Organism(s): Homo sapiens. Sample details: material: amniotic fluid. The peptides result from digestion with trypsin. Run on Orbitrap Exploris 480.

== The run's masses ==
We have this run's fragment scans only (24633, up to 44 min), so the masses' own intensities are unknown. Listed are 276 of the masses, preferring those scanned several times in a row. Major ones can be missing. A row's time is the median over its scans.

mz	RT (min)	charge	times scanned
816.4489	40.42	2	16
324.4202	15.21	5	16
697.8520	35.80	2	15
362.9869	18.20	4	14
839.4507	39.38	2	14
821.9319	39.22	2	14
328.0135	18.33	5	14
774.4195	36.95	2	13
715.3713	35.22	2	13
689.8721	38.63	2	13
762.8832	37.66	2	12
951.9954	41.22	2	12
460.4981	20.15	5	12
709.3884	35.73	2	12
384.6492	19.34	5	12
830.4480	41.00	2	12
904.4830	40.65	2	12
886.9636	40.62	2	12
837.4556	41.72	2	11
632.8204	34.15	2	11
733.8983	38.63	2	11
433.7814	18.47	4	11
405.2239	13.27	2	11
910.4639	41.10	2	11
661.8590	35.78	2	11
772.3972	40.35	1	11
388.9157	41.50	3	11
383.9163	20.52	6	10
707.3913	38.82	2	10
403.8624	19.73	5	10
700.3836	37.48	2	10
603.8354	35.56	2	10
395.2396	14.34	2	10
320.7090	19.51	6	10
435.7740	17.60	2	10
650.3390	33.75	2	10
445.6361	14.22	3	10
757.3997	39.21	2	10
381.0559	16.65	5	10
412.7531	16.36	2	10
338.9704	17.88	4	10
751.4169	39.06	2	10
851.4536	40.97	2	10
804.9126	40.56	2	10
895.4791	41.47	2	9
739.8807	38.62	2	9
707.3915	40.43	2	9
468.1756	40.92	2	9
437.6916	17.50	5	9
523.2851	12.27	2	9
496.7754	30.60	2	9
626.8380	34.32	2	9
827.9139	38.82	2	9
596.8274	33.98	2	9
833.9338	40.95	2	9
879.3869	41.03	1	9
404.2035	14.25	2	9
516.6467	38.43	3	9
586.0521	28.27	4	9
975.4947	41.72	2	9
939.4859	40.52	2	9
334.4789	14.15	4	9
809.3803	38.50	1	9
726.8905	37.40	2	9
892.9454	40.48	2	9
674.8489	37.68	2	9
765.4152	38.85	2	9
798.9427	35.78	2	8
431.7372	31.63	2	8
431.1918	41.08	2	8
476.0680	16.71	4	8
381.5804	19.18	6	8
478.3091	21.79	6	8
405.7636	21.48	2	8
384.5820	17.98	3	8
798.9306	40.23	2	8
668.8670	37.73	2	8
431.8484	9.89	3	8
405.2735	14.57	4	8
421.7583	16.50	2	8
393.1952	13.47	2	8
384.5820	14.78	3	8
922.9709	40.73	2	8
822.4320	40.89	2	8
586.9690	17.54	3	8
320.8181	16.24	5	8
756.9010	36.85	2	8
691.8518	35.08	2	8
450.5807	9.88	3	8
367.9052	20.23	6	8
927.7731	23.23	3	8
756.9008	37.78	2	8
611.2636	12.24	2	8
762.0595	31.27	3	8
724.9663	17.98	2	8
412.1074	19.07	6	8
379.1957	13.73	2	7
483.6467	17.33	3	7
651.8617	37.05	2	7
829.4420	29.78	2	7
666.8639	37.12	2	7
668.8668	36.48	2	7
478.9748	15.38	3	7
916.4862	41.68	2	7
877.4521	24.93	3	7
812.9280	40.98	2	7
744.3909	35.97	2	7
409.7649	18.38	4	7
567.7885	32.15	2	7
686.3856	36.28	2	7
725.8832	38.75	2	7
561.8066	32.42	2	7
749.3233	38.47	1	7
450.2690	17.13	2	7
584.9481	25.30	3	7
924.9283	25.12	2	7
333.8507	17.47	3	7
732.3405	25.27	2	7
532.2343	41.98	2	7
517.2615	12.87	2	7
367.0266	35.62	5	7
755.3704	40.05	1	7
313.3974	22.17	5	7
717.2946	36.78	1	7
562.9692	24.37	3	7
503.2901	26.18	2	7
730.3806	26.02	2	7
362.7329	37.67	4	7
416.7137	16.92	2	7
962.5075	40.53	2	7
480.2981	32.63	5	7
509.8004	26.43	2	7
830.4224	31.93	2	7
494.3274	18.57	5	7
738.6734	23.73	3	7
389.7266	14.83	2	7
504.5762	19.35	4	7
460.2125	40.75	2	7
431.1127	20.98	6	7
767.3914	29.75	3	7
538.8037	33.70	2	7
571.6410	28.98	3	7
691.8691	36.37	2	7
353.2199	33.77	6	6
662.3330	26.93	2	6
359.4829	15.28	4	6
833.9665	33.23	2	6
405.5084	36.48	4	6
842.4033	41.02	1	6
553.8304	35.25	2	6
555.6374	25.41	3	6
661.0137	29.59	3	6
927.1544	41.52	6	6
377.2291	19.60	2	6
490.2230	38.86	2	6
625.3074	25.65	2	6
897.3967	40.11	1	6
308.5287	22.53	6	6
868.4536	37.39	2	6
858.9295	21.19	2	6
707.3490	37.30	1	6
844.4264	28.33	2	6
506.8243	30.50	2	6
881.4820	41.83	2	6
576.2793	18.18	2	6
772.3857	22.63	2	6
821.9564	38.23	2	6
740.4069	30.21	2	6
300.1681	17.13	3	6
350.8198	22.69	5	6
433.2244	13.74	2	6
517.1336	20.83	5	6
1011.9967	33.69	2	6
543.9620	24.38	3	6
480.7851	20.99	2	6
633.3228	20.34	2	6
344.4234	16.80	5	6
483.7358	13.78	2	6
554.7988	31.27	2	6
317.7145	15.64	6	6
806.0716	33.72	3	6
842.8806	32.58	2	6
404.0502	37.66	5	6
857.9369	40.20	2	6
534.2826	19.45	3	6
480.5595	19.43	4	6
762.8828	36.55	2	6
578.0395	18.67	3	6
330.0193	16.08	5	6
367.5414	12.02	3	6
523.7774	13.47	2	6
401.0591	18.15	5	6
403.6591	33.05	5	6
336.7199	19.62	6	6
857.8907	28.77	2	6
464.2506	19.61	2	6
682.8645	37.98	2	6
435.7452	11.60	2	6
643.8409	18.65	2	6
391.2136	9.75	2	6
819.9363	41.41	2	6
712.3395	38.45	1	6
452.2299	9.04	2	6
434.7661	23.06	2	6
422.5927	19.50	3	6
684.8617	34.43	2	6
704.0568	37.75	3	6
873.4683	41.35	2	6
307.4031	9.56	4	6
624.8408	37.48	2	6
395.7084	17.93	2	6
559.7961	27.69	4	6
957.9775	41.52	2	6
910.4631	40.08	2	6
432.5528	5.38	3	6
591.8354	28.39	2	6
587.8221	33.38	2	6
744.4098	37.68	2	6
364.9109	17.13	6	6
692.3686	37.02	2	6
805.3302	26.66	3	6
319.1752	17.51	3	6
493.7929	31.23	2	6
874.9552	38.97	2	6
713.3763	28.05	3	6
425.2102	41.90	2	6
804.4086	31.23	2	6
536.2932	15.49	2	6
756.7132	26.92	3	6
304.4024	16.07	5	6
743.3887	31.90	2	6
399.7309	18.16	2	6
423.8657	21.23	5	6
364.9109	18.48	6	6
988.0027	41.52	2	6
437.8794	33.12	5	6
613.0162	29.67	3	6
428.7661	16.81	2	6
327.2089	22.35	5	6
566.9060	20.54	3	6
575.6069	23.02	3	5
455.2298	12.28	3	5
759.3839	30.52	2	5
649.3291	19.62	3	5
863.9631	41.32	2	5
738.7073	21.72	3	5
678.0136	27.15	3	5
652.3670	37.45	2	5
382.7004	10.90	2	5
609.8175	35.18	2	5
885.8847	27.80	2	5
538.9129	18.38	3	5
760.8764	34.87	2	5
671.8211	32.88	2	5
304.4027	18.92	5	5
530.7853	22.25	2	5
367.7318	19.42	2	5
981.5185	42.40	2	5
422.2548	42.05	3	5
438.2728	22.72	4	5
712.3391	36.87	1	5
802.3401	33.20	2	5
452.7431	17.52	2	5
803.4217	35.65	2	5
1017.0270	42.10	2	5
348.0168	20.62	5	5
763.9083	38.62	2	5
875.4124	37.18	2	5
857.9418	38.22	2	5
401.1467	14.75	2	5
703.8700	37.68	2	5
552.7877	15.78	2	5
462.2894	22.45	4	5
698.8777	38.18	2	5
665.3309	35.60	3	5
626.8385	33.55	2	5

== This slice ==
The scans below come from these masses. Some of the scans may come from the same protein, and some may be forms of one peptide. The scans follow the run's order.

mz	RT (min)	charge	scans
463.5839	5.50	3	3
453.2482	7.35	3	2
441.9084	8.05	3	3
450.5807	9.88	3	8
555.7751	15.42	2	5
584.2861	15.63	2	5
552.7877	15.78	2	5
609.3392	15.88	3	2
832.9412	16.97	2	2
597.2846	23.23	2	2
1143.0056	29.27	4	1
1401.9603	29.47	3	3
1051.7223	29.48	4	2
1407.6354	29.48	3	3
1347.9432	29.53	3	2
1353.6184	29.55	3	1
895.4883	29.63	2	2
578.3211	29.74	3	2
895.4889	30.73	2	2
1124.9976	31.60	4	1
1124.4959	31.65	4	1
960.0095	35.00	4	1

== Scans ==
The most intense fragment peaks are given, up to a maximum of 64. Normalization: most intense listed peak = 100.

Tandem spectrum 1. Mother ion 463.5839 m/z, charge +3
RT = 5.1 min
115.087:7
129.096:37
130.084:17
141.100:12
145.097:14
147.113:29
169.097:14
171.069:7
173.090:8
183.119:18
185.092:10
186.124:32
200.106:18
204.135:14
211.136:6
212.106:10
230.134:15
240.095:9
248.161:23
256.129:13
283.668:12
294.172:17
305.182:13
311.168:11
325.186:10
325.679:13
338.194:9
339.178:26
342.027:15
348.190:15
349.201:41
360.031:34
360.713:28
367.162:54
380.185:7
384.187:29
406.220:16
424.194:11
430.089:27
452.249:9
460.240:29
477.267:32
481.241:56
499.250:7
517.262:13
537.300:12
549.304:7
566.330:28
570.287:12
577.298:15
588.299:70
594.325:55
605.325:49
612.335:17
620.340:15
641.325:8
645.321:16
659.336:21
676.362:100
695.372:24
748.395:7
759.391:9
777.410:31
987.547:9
Annotated peaks: y1 +K (147.113) | y2 +T (248.161) | y4 +QT (477.267) | y5 +Q (605.325) | y6 +A (676.362) | y7 +T (777.410) | y9 +PL (987.547) | b4 (499.250) | b5 +L (612.335) | y4-NH3 (460.240) | y4-H2O++ (230.134) | y5-NH3 (588.299) | y6-NH3 (659.336) | b3-H2O (384.187) | b4-H2O (481.241) | b5-H2O (594.325) | b6-H2O (695.372) | b6-H2O++ (348.190) | internal TA-CO (145.097) | internal TA (173.090)
Candidates:
* [+57.0215]-ESKPLTAQQTTK 50%
* ESK[+57.0215]PLTAQQTTK 20%

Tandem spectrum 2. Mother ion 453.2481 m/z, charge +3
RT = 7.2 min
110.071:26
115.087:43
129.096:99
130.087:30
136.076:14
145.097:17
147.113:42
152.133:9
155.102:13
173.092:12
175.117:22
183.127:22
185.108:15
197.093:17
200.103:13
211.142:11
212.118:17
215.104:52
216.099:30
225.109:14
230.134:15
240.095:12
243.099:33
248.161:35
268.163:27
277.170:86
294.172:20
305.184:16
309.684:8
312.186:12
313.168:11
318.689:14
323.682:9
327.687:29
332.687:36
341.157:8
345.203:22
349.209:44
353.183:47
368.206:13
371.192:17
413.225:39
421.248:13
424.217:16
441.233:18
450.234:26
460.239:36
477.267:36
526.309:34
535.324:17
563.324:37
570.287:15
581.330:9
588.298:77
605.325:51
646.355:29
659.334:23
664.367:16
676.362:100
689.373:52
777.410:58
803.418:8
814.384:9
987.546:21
Annotated peaks: y1 +K (147.113) | y2 +T (248.161) | y3 +T (349.209) | y4 +Q (477.267) | y5 +Q (605.325) | y6 +A (676.362) | y7 +T (777.410) | y9 +PL (987.546) | b2 +[+26.0157]-ES (243.099) | b3 +K (371.192) | b5 +PL (581.330) | y1-NH3 (130.087) | y4-NH3 (460.239) | y4-H2O++ (230.134) | y5-NH3 (588.298) | y6-NH3 (659.334) | b3-H2O (353.183) | b4-H2O (450.234) | b5-H2O (563.324) | b6-H2O (664.367) | b6-H2O++ (332.687) | b7-H2O++ (368.206) | a2 (215.104) | internal TA-CO (145.097) | internal TA (173.092) | internal AQ (200.103) | internal PL (211.142)
Candidates:
* [+26.0157]-ESKPLTAQQTTK 90%

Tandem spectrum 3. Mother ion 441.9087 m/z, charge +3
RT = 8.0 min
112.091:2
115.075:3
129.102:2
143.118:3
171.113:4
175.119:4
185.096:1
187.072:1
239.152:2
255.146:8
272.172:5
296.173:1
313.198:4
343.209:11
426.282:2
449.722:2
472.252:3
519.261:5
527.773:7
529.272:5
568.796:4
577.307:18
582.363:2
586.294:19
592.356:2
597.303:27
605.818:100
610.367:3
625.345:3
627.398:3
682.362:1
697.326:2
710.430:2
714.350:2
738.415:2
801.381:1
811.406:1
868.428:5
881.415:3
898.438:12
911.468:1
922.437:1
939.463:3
Annotated peaks: y1 +R (175.119) | y2 +P (272.172) | y3 +A (343.209) | y4 +E (472.252) | y5 +G (529.272) | y6 +G (586.294) | y7 +Q (714.350) | y8 +S (801.381) | y9 +P (898.438) | y9++ (449.722) | y10++ +R (527.773) | y11++ +V (577.307) | y12++ +G (605.818) | b2 +LG (171.113) | b4 +VR (426.282) | b6 +PS (610.367) | y2-NH3 (255.146) | y7-NH3 (697.326) | y9-NH3 (881.415) | y10-NH3++ (519.261) | y11-NH3++ (568.796) | y12-NH3++ (597.303) | b6-H2O (592.356) | a2 (143.118) | internal GE (187.072) | internal GVR (313.198)
Candidates:
* LGVRPSQGGEAPR 99%

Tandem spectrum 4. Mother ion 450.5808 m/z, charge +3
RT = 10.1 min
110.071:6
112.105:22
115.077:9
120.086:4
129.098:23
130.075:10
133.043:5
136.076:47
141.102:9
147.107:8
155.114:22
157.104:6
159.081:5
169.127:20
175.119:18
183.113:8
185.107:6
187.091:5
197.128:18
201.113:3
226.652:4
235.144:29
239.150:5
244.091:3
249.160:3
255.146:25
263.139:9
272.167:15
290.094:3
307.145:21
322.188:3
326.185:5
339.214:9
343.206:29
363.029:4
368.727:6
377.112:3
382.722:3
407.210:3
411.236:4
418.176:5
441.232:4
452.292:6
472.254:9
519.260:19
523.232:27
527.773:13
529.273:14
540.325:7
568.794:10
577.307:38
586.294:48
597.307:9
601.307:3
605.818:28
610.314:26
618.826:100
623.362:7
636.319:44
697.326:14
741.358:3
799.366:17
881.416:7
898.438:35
Compared with scan 3, the neutral mass is about 26.02 Da heavier. Shared peaks include scan 3's y3, y4, y5, y6, y9, y10++, y11++ and y12++. Shifted by that mass: scan 3's b2 to 197.128, b4 to 452.292.
Annotated peaks: y1 +R (175.119) | y3 +AP (343.206) | y4 +E (472.254) | y5 +G (529.273) | y6 +G (586.294) | y9 +PSQ (898.438) | y10++ +R (527.773) | y11++ +V (577.307) | y12++ +G (605.818) | b2 +[+26.0157]-LG (197.128) | b4 +VR (452.292) | b4++ (226.652) | b7++ +PSQ (382.722) | b8++ +G (411.236) | y2-NH3 (255.146) | y3-NH3 (326.185) | y7-NH3 (697.326) | y9-NH3 (881.416) | y10-NH3++ (519.260) | y11-NH3++ (568.794) | y12-NH3++ (597.307) | internal GGE (244.091)
Candidates:
* [+26.0157]-LGVRPSQGGEAPR 80%

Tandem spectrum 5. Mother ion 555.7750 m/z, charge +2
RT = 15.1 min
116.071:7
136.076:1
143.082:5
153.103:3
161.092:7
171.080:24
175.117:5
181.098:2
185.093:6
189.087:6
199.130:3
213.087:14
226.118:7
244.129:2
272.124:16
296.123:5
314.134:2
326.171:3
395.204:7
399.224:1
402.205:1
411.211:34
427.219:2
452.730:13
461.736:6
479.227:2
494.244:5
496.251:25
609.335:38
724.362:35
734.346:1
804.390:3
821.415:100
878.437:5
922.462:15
Annotated peaks: y1 +R (175.117) | y3 +GY (395.204) | y4 +T (496.251) | y5 +I (609.335) | y6 +D (724.362) | y7 +P (821.415) | y7++ (411.211) | y8 +T (922.462) | y8++ (461.736) | b2 +ST (189.087) | y4-NH3 (479.227) | y7-NH3 (804.390) | y7-H2O++ (402.205) | y8-H2O++ (452.730) | b3-H2O (272.124) | a2 (161.092) | internal PD-CO (185.093) | internal PD (213.087) | internal TPD-H2O (296.123) | internal TPD (314.134) | internal PDI (326.171) | internal TPDI (427.219) | imm Y (136.076)
Candidates:
* STTPDITGYR 99%

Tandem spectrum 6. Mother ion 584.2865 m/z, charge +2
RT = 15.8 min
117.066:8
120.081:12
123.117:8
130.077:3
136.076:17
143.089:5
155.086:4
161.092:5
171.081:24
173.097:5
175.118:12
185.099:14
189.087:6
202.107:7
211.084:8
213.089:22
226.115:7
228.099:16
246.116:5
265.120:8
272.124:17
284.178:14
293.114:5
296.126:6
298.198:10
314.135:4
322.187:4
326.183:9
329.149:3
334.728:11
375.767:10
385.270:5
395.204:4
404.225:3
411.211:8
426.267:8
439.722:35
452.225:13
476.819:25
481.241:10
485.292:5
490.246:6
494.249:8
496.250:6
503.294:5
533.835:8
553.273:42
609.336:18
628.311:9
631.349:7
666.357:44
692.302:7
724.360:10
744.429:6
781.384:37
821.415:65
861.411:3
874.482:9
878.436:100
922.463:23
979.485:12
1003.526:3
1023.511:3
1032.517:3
Annotated peaks: none
Candidates: not identified

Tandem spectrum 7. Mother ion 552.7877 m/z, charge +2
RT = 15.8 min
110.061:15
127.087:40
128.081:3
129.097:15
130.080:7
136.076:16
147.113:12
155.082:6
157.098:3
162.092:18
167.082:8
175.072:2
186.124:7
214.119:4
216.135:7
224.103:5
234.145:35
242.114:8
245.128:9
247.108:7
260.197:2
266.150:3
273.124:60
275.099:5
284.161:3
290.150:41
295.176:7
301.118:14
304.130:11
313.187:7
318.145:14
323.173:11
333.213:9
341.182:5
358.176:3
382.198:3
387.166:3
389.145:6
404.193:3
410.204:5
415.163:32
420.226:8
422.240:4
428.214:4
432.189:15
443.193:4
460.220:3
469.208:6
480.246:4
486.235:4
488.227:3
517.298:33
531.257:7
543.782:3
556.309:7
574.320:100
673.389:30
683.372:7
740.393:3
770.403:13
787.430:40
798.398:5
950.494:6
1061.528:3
Annotated peaks: y1 +K (147.113) | y2 +S (234.145) | y3 +V (333.213) | y5 +PS (517.298) | y6 +G (574.320) | y7 +V (673.389) | y8 +N (787.430) | y9 +Y (950.494) | b1 +[+26.0157]-Q (155.082) | b2 +Y (318.145) | b3 +N (432.189) | b4 +V (531.257) | y2-H2O (216.135) | y6-H2O (556.309) | y8-NH3 (770.403) | b2-NH3 (301.118) | b3-NH3 (415.163) | a1 (127.087) | a2 (290.150) | a3 (404.193) | p-H2O++ (543.782) | internal VG (157.098) | internal NV-CO (186.124) | internal NV (214.119) | internal GPS-H2O (224.103) | internal GPS (242.114) | internal PSV-H2O (266.150) | internal PSV (284.161) | internal VGPS (341.182) | imm Y (136.076)
Candidates:
* [+26.0157]-QYNVGPSVSK 90%

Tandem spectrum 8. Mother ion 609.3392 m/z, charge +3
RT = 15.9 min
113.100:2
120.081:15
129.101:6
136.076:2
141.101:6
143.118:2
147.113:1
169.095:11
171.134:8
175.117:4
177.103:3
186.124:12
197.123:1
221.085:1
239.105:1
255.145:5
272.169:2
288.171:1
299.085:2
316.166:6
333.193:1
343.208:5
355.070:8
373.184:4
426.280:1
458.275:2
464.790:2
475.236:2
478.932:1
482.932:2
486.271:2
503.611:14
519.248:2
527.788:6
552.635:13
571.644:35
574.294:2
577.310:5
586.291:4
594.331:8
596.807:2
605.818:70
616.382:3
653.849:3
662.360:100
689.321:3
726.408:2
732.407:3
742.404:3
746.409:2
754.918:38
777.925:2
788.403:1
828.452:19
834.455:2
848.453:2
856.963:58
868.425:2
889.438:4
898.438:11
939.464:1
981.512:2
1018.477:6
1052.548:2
Relative to scan 3, the neutral mass is about 502.29 Da heavier. The peaks in common include that scan's y1, y2, y3, y6, y9, y11++ and y12++.
Annotated peaks: y1 +R (175.117) | y2 +P (272.169) | y3 +A (343.208) | y6 +GGE (586.291) | y9 +PSQ (898.438) | y11++ +VR (577.310) | y12++ +G (605.818) | y13++ +L (662.360) | y14++ +K[+57.0215] (754.918) | y14+++ (503.611) | y15++ +F (828.452) | y15+++ (552.635) | y16++ +G (856.963) | y16+++ (571.644) | b5 (616.382) | b8++ +GVR (464.790) | b14++ (742.404) | b15++ +A (777.925) | y2-NH3 (255.145) | y12-H2O++ (596.807) | y13-NH3++ (653.849) | y14-NH3++ (746.409) | y16-NH3++ (848.453) | b4-NH3 (486.271) | a2 (143.118) | internal FK[+57.0215] (333.193) | internal LGVR (426.280) | imm F (120.081)
Candidates:
* IGFK[+57.0215]LGVRPSQGGEAPR 75%

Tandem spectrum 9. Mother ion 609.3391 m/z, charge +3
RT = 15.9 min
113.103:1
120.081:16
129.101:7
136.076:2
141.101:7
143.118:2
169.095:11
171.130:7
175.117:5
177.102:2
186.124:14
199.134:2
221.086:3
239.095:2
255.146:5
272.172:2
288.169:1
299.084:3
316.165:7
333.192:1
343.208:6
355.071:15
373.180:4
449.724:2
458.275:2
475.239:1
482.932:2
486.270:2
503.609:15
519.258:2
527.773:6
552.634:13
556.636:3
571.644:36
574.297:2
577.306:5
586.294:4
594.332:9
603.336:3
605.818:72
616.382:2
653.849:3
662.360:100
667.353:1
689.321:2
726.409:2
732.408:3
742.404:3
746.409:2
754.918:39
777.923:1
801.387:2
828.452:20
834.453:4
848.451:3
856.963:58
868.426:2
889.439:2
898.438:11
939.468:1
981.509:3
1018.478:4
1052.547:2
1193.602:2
Against scan 3, the neutral mass is about 502.29 Da heavier. The peaks in common include scan 3's y3, y6, y8, y9, y9++, y10++, y11++ and y12++.
Annotated peaks: y1 +R (175.117) | y2 +P (272.172) | y3 +A (343.208) | y6 +GGE (586.294) | y8 +SQ (801.387) | y9 +P (898.438) | y9++ (449.724) | y10++ +R (527.773) | y11++ +V (577.306) | y12++ +G (605.818) | y13++ +L (662.360) | y14++ +K[+57.0215] (754.918) | y15++ +F (828.452) | y15+++ (552.634) | y16++ +G (856.963) | y16+++ (571.644) | b5 (616.382) | b14++ (742.404) | b15++ +A (777.923) | y2-NH3 (255.146) | y10-NH3++ (519.258) | y12-NH3 (1193.602) | y13-NH3++ (653.849) | y14-NH3++ (746.409) | y16-NH3++ (848.451) | b4-NH3 (486.270) | a2 (143.118) | p-H2O+++ (603.336) | internal AP-CO (141.101) | internal AP (169.095) | internal FK[+57.0215] (333.192) | imm F (120.081)
Candidates:
* IGFK[+57.0215]LGVRPSQGGEAPR 75%

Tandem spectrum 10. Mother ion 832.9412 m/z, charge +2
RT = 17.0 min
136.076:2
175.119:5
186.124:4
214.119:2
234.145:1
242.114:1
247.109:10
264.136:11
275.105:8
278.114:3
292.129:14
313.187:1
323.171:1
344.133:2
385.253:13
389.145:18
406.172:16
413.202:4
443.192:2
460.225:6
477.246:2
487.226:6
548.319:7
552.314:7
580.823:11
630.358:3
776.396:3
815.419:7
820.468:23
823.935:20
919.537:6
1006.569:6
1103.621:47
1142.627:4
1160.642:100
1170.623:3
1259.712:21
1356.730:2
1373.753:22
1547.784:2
Annotated peaks: y1 +R (175.119) | y3 +PL (385.253) | y4 +Y (548.319) | y6 +SK[+57.0215] (820.468) | y7 +V (919.537) | y8 +S (1006.569) | y9 +P (1103.621) | y9++ (552.314) | y10 +G (1160.642) | y10++ (580.823) | y11 +V (1259.712) | y11++ (630.358) | y12 +N (1373.753) | b2 +QY (292.129) | b3 +N (406.172) | y10-H2O (1142.627) | y12-NH3 (1356.730) | b2-NH3 (275.105) | b3-NH3 (389.145) | b4-H2O (487.226) | a2 (264.136) | p-H2O++ (823.935) | internal NV-CO (186.124) | internal NV (214.119) | internal GPS (242.114) | internal YN (278.114) | imm Y (136.076)
Candidates:
* QYNVGPSVSK[+57.0215]YPLR 75%

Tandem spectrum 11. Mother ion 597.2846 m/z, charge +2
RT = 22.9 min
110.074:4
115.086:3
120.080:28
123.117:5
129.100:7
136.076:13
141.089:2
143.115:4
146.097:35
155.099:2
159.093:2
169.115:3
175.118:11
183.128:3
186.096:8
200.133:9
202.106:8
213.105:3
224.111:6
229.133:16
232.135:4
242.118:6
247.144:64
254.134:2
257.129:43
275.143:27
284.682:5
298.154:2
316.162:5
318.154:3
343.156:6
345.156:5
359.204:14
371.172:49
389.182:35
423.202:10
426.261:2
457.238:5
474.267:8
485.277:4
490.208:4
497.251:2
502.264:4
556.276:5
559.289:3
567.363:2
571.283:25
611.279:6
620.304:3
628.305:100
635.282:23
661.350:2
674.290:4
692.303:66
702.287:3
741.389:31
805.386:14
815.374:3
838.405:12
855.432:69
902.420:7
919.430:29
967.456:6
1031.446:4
Annotated peaks: y1 +R (175.118) | y3 +TM[+15.9949] (423.202) | y5 +PD (635.282) | y6 +G (692.303) | y7 +I (805.386) | y8 +N (919.430) | b3 +[+26.0157]-FTN (389.182) | b4 +I (502.264) | b5 +G (559.289) | y3-CH4SO (359.204) | y5-CH4SO (571.283) | y6-CH4SO (628.305) | y6-H2O (674.290) | y7-CH4SO (741.389) | y8-CH4SO (855.432) | b2-H2O (257.129) | b3-H2O (371.172) | a1 (146.097) | a2 (247.144) | imm F (120.080)
Candidates:
* [+26.0157]-FTNIGPDTM[+15.9949]R 85%

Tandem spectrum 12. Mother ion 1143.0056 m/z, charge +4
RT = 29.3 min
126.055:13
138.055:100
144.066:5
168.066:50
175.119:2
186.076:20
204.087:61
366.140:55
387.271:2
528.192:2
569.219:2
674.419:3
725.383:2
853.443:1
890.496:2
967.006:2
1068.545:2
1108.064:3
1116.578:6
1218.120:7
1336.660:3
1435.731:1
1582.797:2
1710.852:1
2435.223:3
Annotated peaks: y1 +R (175.119) | y3 +LV (387.271) | y6 +STV (674.419) | y8 +TD (890.496) | y17++ (967.006) | b7 (725.383) | b8 +Q (853.443) | ox HexNAc fragment (138.055) | ox HexNAc fragment (144.066) | ox HexNAc-2H2O (168.066) | ox HexNAc-H2O (186.076) | ox HexNAc (204.087) | ox HexHexNAc (366.140) | ox Hex2HexNAc (528.192) | Y0++ (1116.578) | Y1++ (1218.120) | Y1 (2435.223)
Candidates:
* LDAPTNLQFVNETDSTVLVR plus an N-glycan near 2337 Da; its composition is open 90%

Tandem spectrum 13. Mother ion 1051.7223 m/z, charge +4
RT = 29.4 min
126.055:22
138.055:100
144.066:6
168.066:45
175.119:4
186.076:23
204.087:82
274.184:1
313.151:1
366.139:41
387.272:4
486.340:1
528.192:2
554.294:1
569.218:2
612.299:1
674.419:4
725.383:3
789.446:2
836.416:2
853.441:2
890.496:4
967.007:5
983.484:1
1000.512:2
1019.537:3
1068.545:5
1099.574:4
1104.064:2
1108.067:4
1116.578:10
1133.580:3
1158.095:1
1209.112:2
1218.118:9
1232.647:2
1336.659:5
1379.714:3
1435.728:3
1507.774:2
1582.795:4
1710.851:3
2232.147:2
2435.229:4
Annotated peaks: y1 +R (175.119) | y2 +V (274.184) | y3 +L (387.272) | y4 +V (486.340) | y6 +ST (674.419) | y7 +D (789.446) | y8 +T (890.496) | y9 +E (1019.537) | y10 +N (1133.580) | y11 +V (1232.647) | y12 +F (1379.714) | y13 +Q (1507.774) | y17++ (967.007) | b6 (612.299) | b7 +L (725.383) | b8 +Q (853.441) | b9 +F (1000.512) | b10 +V (1099.574) | b8-NH3 (836.416) | b9-NH3 (983.484) | ox HexNAc fragment (138.055) | ox HexNAc fragment (144.066) | ox HexNAc-2H2O (168.066) | ox HexNAc-H2O (186.076) | ox HexNAc (204.087) | ox HexHexNAc (366.139) | ox Hex2HexNAc (528.192) | Y0++ (1116.578) | Y1++ (1218.118) | Y0 (2232.147) | Y1 (2435.229) | internal PTN (313.151) | internal PTNLQ (554.294)
Candidates:
* LDAPTNLQFVNETDSTVLVR with an N-glycan of about 1972 Da, composition not settled 90%

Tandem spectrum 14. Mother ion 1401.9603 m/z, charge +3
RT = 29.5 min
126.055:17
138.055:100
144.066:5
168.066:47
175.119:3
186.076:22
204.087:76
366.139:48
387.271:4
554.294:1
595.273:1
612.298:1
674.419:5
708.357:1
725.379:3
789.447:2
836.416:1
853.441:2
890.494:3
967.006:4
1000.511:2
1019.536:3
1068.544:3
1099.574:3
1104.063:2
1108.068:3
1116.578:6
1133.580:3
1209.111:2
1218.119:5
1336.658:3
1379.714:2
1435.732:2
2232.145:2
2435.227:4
Annotated peaks: y1 +R (175.119) | y3 +LV (387.271) | y6 +STV (674.419) | y7 +D (789.447) | y8 +T (890.494) | y9 +E (1019.536) | y10 +N (1133.580) | y12 +FV (1379.714) | y17++ (967.006) | b6 (612.298) | b7 +L (725.379) | b8 +Q (853.441) | b9 +F (1000.511) | b10 +V (1099.574) | b6-NH3 (595.273) | b7-NH3 (708.357) | b8-NH3 (836.416) | ox HexNAc fragment (138.055) | ox HexNAc fragment (144.066) | ox HexNAc-2H2O (168.066) | ox HexNAc-H2O (186.076) | ox HexNAc (204.087) | ox HexHexNAc (366.139) | Y0++ (1116.578) | Y1++ (1218.119) | Y0 (2232.145) | Y1 (2435.227) | internal PTNLQ (554.294)
Candidates:
* LDAPTNLQFVNETDSTVLVR carrying about 1972 Da of N-glycan of unsettled composition 90%

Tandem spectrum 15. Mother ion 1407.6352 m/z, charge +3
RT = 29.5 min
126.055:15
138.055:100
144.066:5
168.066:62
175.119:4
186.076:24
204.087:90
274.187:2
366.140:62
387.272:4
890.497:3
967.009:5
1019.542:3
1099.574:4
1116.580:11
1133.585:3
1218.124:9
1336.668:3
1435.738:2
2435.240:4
Annotated peaks: y1 +R (175.119) | y2 +V (274.187) | y3 +L (387.272) | y8 (890.497) | y9 +E (1019.542) | y10 +N (1133.585) | y17++ (967.009) | b10 (1099.574) | ox HexNAc fragment (138.055) | ox HexNAc fragment (144.066) | ox HexNAc-2H2O (168.066) | ox HexNAc-H2O (186.076) | ox HexNAc (204.087) | ox HexHexNAc (366.140) | Y0++ (1116.580) | Y1++ (1218.124) | Y1 (2435.240)
Candidates:
* LDAPTNLQFVN[+1987.7138]ETDSTVLVR selected as M+1 90%

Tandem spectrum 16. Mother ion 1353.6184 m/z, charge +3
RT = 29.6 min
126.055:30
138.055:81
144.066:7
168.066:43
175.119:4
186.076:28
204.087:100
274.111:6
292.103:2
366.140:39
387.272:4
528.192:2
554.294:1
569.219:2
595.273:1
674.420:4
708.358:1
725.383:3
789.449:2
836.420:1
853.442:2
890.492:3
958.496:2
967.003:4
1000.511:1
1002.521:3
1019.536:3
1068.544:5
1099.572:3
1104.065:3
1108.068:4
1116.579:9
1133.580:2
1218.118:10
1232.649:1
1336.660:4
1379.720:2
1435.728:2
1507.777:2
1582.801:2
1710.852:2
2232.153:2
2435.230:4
Annotated peaks: y1 +R (175.119) | y3 +LV (387.272) | y6 +STV (674.420) | y7 +D (789.449) | y8 +T (890.492) | y9 +E (1019.536) | y10 +N (1133.580) | y11 +V (1232.649) | y12 +F (1379.720) | y13 +Q (1507.777) | y17++ (967.003) | y18++ +A (1002.521) | b7 (725.383) | b8 +Q (853.442) | b9 +F (1000.511) | b10 +V (1099.572) | y17-NH3++ (958.496) | b6-NH3 (595.273) | b7-NH3 (708.358) | b8-NH3 (836.420) | ox HexNAc fragment (138.055) | ox HexNAc fragment (144.066) | ox HexNAc-2H2O (168.066) | ox HexNAc-H2O (186.076) | ox HexNAc (204.087) | ox HexHexNAc (366.140) | ox Hex2HexNAc (528.192) | Y0++ (1116.579) | Y1++ (1218.118) | Y0 (2232.153) | Y1 (2435.230) | internal PTNLQ (554.294)
Candidates:
* LDAPTNLQFVN[+1825.6610]ETDSTVLVR selected as M+1 90%

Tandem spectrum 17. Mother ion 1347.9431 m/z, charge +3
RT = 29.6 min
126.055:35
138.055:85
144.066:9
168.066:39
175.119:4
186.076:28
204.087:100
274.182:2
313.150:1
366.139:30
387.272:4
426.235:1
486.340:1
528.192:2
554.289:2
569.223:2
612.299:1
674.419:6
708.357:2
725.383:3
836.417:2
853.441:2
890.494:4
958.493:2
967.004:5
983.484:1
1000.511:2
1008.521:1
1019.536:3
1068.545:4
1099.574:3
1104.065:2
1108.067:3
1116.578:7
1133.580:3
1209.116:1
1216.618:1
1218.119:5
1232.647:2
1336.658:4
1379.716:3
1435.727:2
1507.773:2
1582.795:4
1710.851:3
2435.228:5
Annotated peaks: y1 +R (175.119) | y3 +LV (387.272) | y4 +V (486.340) | y6 +ST (674.419) | y8 +TD (890.494) | y9 +E (1019.536) | y10 +N (1133.580) | y11 +V (1232.647) | y12 +F (1379.716) | y13 +Q (1507.773) | y17++ (967.004) | b6 (612.299) | b7 +L (725.383) | b8 +Q (853.441) | b9 +F (1000.511) | b10 +V (1099.574) | y17-NH3++ (958.493) | b7-NH3 (708.357) | b8-NH3 (836.417) | b9-NH3 (983.484) | ox HexNAc fragment (138.055) | ox HexNAc fragment (144.066) | ox HexNAc-2H2O (168.066) | ox HexNAc-H2O (186.076) | ox HexNAc (204.087) | ox HexHexNAc (366.139) | ox Hex2HexNAc (528.192) | Y0++ (1116.578) | Y1++ (1218.119) | Y1 (2435.228) | internal PTN (313.150) | internal PTNL (426.235) | internal PTNLQ (554.289)
Candidates:
* LDAPTNLQFVNETDSTVLVR, glycosylated (about 1810 Da of glycan, composition uncertain) 90%

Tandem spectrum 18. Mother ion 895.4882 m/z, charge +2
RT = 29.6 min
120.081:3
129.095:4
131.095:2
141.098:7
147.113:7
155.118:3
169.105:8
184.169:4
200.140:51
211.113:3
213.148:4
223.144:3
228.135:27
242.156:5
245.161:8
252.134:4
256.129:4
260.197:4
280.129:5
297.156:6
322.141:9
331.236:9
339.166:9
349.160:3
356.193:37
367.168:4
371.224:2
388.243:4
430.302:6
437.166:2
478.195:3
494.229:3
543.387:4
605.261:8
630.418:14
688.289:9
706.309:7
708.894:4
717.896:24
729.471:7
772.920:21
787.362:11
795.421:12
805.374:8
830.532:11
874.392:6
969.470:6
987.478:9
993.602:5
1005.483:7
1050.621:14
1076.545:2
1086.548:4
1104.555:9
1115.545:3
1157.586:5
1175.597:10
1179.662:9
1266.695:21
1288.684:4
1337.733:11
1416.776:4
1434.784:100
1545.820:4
Annotated peaks: y1 +K (147.113) | y2 +I (260.197) | y3 +A (331.236) | y4 +V (430.302) | y5 +L (543.387) | y6 +S (630.418) | y8 +TV (830.532) | y9 +Y (993.602) | y10 +E[+57.0215] (1179.662) | y11 +S (1266.695) | y12 +A (1337.733) | y13 +P (1434.784) | y13++ (717.896) | b2 +NL (228.135) | b3 +Q (356.193) | y13-H2O (1416.776) | y13-H2O++ (708.894) | y14-NH3 (1545.820) | y14-H2O++ (772.920) | b3-NH3 (339.166) | a2 (200.140) | internal PAS (256.129) | internal QPA (297.156) | internal SE[+57.0215]Y (437.166) | internal PASE[+57.0215]Y (605.261) | internal PASE[+57.0215]YT (706.309)
Candidates:
* NLQPASE[+57.0215]YTVSLVAIK 70%

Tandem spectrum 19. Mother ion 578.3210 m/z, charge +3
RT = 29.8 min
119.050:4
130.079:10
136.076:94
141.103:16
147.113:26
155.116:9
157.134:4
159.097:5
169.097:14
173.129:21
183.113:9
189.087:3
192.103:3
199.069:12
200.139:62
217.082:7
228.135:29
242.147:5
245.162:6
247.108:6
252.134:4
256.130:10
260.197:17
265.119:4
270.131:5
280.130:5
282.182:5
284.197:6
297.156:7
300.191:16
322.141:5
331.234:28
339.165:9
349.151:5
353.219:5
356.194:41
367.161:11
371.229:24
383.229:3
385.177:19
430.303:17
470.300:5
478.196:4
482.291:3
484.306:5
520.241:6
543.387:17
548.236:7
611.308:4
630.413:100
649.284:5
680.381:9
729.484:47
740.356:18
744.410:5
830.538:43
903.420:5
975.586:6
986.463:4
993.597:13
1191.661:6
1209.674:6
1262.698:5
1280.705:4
Annotated peaks: y1 +K (147.113) | y2 +I (260.197) | y3 +A (331.234) | y4 +V (430.303) | y5 +L (543.387) | y6 +S (630.413) | y7 +V (729.484) | y8 +T (830.538) | y9 +Y (993.597) | y11 +SE (1209.674) | y12 +A (1280.705) | b2 +NL (228.135) | b3 +Q (356.194) | b6 +PAS (611.308) | b7 +E (740.356) | b8 +Y (903.420) | y9-H2O (975.586) | y11-H2O (1191.661) | y12-H2O (1262.698) | y13-H2O++ (680.381) | y14-H2O++ (744.410) | b3-NH3 (339.165) | b9-H2O (986.463) | a2 (200.139) | internal PA-CO (141.103) | internal PA (169.097) | internal SE-CO (189.087) | internal SE (217.082) | internal YT-H2O (247.108) | internal PAS (256.130) | internal YT (265.119) | internal VSL-H2O (282.182) | internal LVA (284.197) | internal QPA (297.156) | internal VSL (300.191) | internal SLVA (371.229) | internal PASEY (548.236) | internal PASEYT (649.284) | imm Y (136.076)
Candidates:
* NLQPASEYTVSLVAIK 99%

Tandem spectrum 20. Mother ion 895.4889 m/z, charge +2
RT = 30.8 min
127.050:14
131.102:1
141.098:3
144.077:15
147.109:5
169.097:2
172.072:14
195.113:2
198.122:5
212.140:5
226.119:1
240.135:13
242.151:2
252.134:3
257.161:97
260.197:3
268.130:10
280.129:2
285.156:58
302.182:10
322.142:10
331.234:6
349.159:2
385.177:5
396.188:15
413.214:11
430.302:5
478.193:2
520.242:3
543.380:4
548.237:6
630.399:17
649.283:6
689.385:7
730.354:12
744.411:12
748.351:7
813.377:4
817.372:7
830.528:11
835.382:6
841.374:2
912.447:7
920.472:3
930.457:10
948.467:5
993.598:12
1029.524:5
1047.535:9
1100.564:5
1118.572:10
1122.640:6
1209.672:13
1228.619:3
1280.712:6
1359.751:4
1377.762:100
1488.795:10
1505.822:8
Against scan 19, the neutral mass is about 57.02 Da heavier. Shared peaks include that scan's y2, y3, y4, y8, y9, y11 and y12. Moved by the same mass: that scan's b2 to 285.156, b3 to 413.214.
Annotated peaks: y2 +IK (260.197) | y3 +A (331.234) | y4 +V (430.302) | y8 (830.528) | y9 +Y (993.598) | y10 +E (1122.640) | y11 +S (1209.672) | y12 +A (1280.712) | y13 +P (1377.762) | y13++ (689.385) | y14 +Q (1505.822) | b1 +[+57.0215]-N (172.072) | b2 +L (285.156) | b3 +Q (413.214) | y13-H2O (1359.751) | y14-NH3 (1488.795) | y14-H2O++ (744.411) | b2-NH3 (268.130) | b3-NH3 (396.188) | a1 (144.077) | a2 (257.161) | internal PA (169.097) | internal QP-CO (198.122) | internal QP (226.119) | internal LQ (242.151) | internal PASEY (548.237) | internal PASEYT (649.283)
Candidates:
* [+57.0215]-NLQPASEYTVSLVAIK 80%

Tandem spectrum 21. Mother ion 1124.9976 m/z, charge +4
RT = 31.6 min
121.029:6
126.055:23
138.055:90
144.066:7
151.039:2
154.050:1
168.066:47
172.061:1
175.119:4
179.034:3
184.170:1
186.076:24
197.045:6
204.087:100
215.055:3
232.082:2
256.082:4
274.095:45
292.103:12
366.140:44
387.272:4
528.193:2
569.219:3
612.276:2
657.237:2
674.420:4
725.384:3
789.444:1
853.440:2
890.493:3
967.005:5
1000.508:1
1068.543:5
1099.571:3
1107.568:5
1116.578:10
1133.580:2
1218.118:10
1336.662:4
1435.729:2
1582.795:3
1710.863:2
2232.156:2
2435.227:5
Annotated peaks: y1 +R (175.119) | y3 +LV (387.272) | y6 +STV (674.420) | y7 +D (789.444) | y8 +T (890.493) | y10 +NE (1133.580) | y17++ (967.005) | b7 (725.384) | b8 +Q (853.440) | b9 +F (1000.508) | b10 +V (1099.571) | ox HexNAc fragment (138.055) | ox HexNAc fragment (144.066) | ox HexNAc-2H2O (168.066) | ox HexNAc-H2O (186.076) | ox HexNAc (204.087) | ox HexHexNAc (366.140) | ox Hex2HexNAc (528.193) | Y0++ (1116.578) | Y1++ (1218.118) | Y0 (2232.156) | Y1 (2435.227)
Candidates:
* LDAPTNLQFVNETDSTVLVR with an N-glycan of about 2264 Da, composition not settled, taking the precursor as the M+1 isotope peak 90%

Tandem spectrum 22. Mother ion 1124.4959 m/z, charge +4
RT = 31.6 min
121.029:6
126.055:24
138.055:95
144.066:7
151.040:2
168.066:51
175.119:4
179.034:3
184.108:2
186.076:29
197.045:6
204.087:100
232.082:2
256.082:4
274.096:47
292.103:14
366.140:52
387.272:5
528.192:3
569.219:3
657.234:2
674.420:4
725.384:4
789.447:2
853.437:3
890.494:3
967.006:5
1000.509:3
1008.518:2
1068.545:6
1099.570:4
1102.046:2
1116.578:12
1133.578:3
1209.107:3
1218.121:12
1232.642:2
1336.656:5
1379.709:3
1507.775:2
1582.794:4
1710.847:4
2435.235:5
Annotated peaks: y1 +R (175.119) | y3 +LV (387.272) | y6 +STV (674.420) | y7 +D (789.447) | y8 +T (890.494) | y10 +NE (1133.578) | y11 +V (1232.642) | y12 +F (1379.709) | y13 +Q (1507.775) | y17++ (967.006) | b7 (725.384) | b8 +Q (853.437) | b9 +F (1000.509) | b10 +V (1099.570) | ox HexNAc fragment (138.055) | ox HexNAc fragment (144.066) | ox HexNAc-2H2O (168.066) | ox HexNAc-H2O (186.076) | ox HexNAc (204.087) | ox NeuAc (292.103) | ox HexHexNAc (366.140) | ox Hex2HexNAc (528.192) | ox HexHexNAcNeuAc (657.234) | Y0++ (1116.578) | Y1++ (1218.121) | Y1 (2435.235)
Candidates:
* LDAPTNLQFVNETDSTVLVR carrying about 2263 Da of N-glycan of unsettled composition 90%

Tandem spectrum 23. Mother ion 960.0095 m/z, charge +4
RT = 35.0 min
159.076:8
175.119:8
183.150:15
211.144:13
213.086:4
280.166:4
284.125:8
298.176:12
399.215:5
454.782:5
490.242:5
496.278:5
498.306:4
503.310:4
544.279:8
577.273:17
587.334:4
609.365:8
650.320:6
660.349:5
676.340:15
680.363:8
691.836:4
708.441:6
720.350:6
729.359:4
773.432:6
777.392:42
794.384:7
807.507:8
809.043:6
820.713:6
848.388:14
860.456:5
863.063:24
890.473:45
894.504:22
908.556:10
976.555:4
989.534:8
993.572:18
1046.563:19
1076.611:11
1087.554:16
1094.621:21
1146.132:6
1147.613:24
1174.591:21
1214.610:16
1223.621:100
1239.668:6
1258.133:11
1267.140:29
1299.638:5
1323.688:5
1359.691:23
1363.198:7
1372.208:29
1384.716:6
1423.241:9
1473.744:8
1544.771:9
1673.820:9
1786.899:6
Annotated peaks: y1 +R (175.119) | y3 +WE (490.242) | y4 +S (577.273) | y5 +V (676.340) | y6 +T (777.392) | y7 +L (890.473) | y8 +V (989.534) | y9 +G (1046.563) | y10 +T (1147.613) | y12 +PD (1359.691) | y13 +N (1473.744) | y14 +A (1544.771) | y15 +E (1673.820) | y16 +L (1786.899) | y22++ (1223.621) | y23++ +S (1267.140) | y24++ +L (1323.688) | y25++ +P (1372.208) | b3 +DAP (284.125) | b5 +IV (496.278) | b8 +NK[+57.0215]V (894.504) | b9 +V (993.572) | b10 +T (1094.621) | b23++ (1239.668) | y22-H2O++ (1214.610) | y23-H2O++ (1258.133) | y25-H2O++ (1363.198) | b9-NH3 (976.555) | b10-H2O (1076.611) | b11-H2O++ (587.334) | a2 (159.076) | internal PI-CO (183.150) | internal PI (211.144) | internal PD (213.086) | internal VTP-H2O (280.166) | internal VTP (298.176) | internal VNK[+57.0215]V (498.306) | internal PPTNLH (660.349) | internal PIVNK[+57.0215]V (708.441)
Candidates:
* DAPIVNK[+57.0215]VVTPLSPPTNLHLEANPDTGVLTVSWER 70%

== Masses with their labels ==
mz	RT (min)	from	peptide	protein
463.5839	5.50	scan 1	[+57.0215]-ESKPLTAQQTTK (uncertain)	FN1, if the peptide is right
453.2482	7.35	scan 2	[+26.0157]-ESKPLTAQQTTK	FN1
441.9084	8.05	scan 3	LGVRPSQGGEAPR	FN1
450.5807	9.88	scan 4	[+26.0157]-LGVRPSQGGEAPR (uncertain)	FN1, if the peptide is right
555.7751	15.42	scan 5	STTPDITGYR	FN1
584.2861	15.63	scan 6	no label	-
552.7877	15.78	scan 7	[+26.0157]-QYNVGPSVSK	FN1
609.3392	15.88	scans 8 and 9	IGFK[+57.0215]LGVRPSQGGEAPR (uncertain)	FN1, if the peptide is right
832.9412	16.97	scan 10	QYNVGPSVSK[+57.0215]YPLR (uncertain)	FN1, if the peptide is right
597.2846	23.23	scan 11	[+26.0157]-FTNIGPDTM[+15.9949]R	FN1
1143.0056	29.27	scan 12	LDAPTNLQFVNETDSTVLVR with an N-glycan of about 2337 Da, composition not settled	FN1
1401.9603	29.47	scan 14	LDAPTNLQFVNETDSTVLVR with an N-glycan of about 1972 Da, composition not settled	FN1
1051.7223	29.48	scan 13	LDAPTNLQFVNETDSTVLVR, glycosylated (about 1972 Da of glycan, composition uncertain)	FN1
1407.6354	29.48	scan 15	LDAPTNLQFVN[+1987.7138]ETDSTVLVR selected as M+1	FN1
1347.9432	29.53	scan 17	LDAPTNLQFVNETDSTVLVR carrying about 1810 Da of N-glycan of unsettled composition	FN1
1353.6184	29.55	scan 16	LDAPTNLQFVN[+1825.6610]ETDSTVLVR selected as M+1	FN1
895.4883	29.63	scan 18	NLQPASE[+57.0215]YTVSLVAIK (uncertain)	FN1, if the peptide is right
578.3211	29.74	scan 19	NLQPASEYTVSLVAIK	FN1
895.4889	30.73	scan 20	[+57.0215]-NLQPASEYTVSLVAIK (uncertain)	FN1, if the peptide is right
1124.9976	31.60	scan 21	LDAPTNLQFVNETDSTVLVR plus an N-glycan near 2264 Da; its composition is open, taking the precursor as the M+1 isotope peak	FN1
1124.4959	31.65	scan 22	LDAPTNLQFVNETDSTVLVR carrying about 2263 Da of N-glycan of unsettled composition	FN1
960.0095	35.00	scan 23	DAPIVNK[+57.0215]VVTPLSPPTNLHLEANPDTGVLTVSWER (uncertain)	FN1, if the peptide is right

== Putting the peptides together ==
- Scans 2, 3, 5, 7, 11, 12, 13, 14, 15, 16, 17, 19, 21 and 22: 7 peptides of Fibronectin (FN1, P02751). These scans cover residues 985-1016, 1041-1050, 1055-1070, 1117-1129, 1198-1207 and 1366-1375 of its 2477 residues. Scans 1, 4, 8, 9, 10, 18, 20 and 23 may belong here too.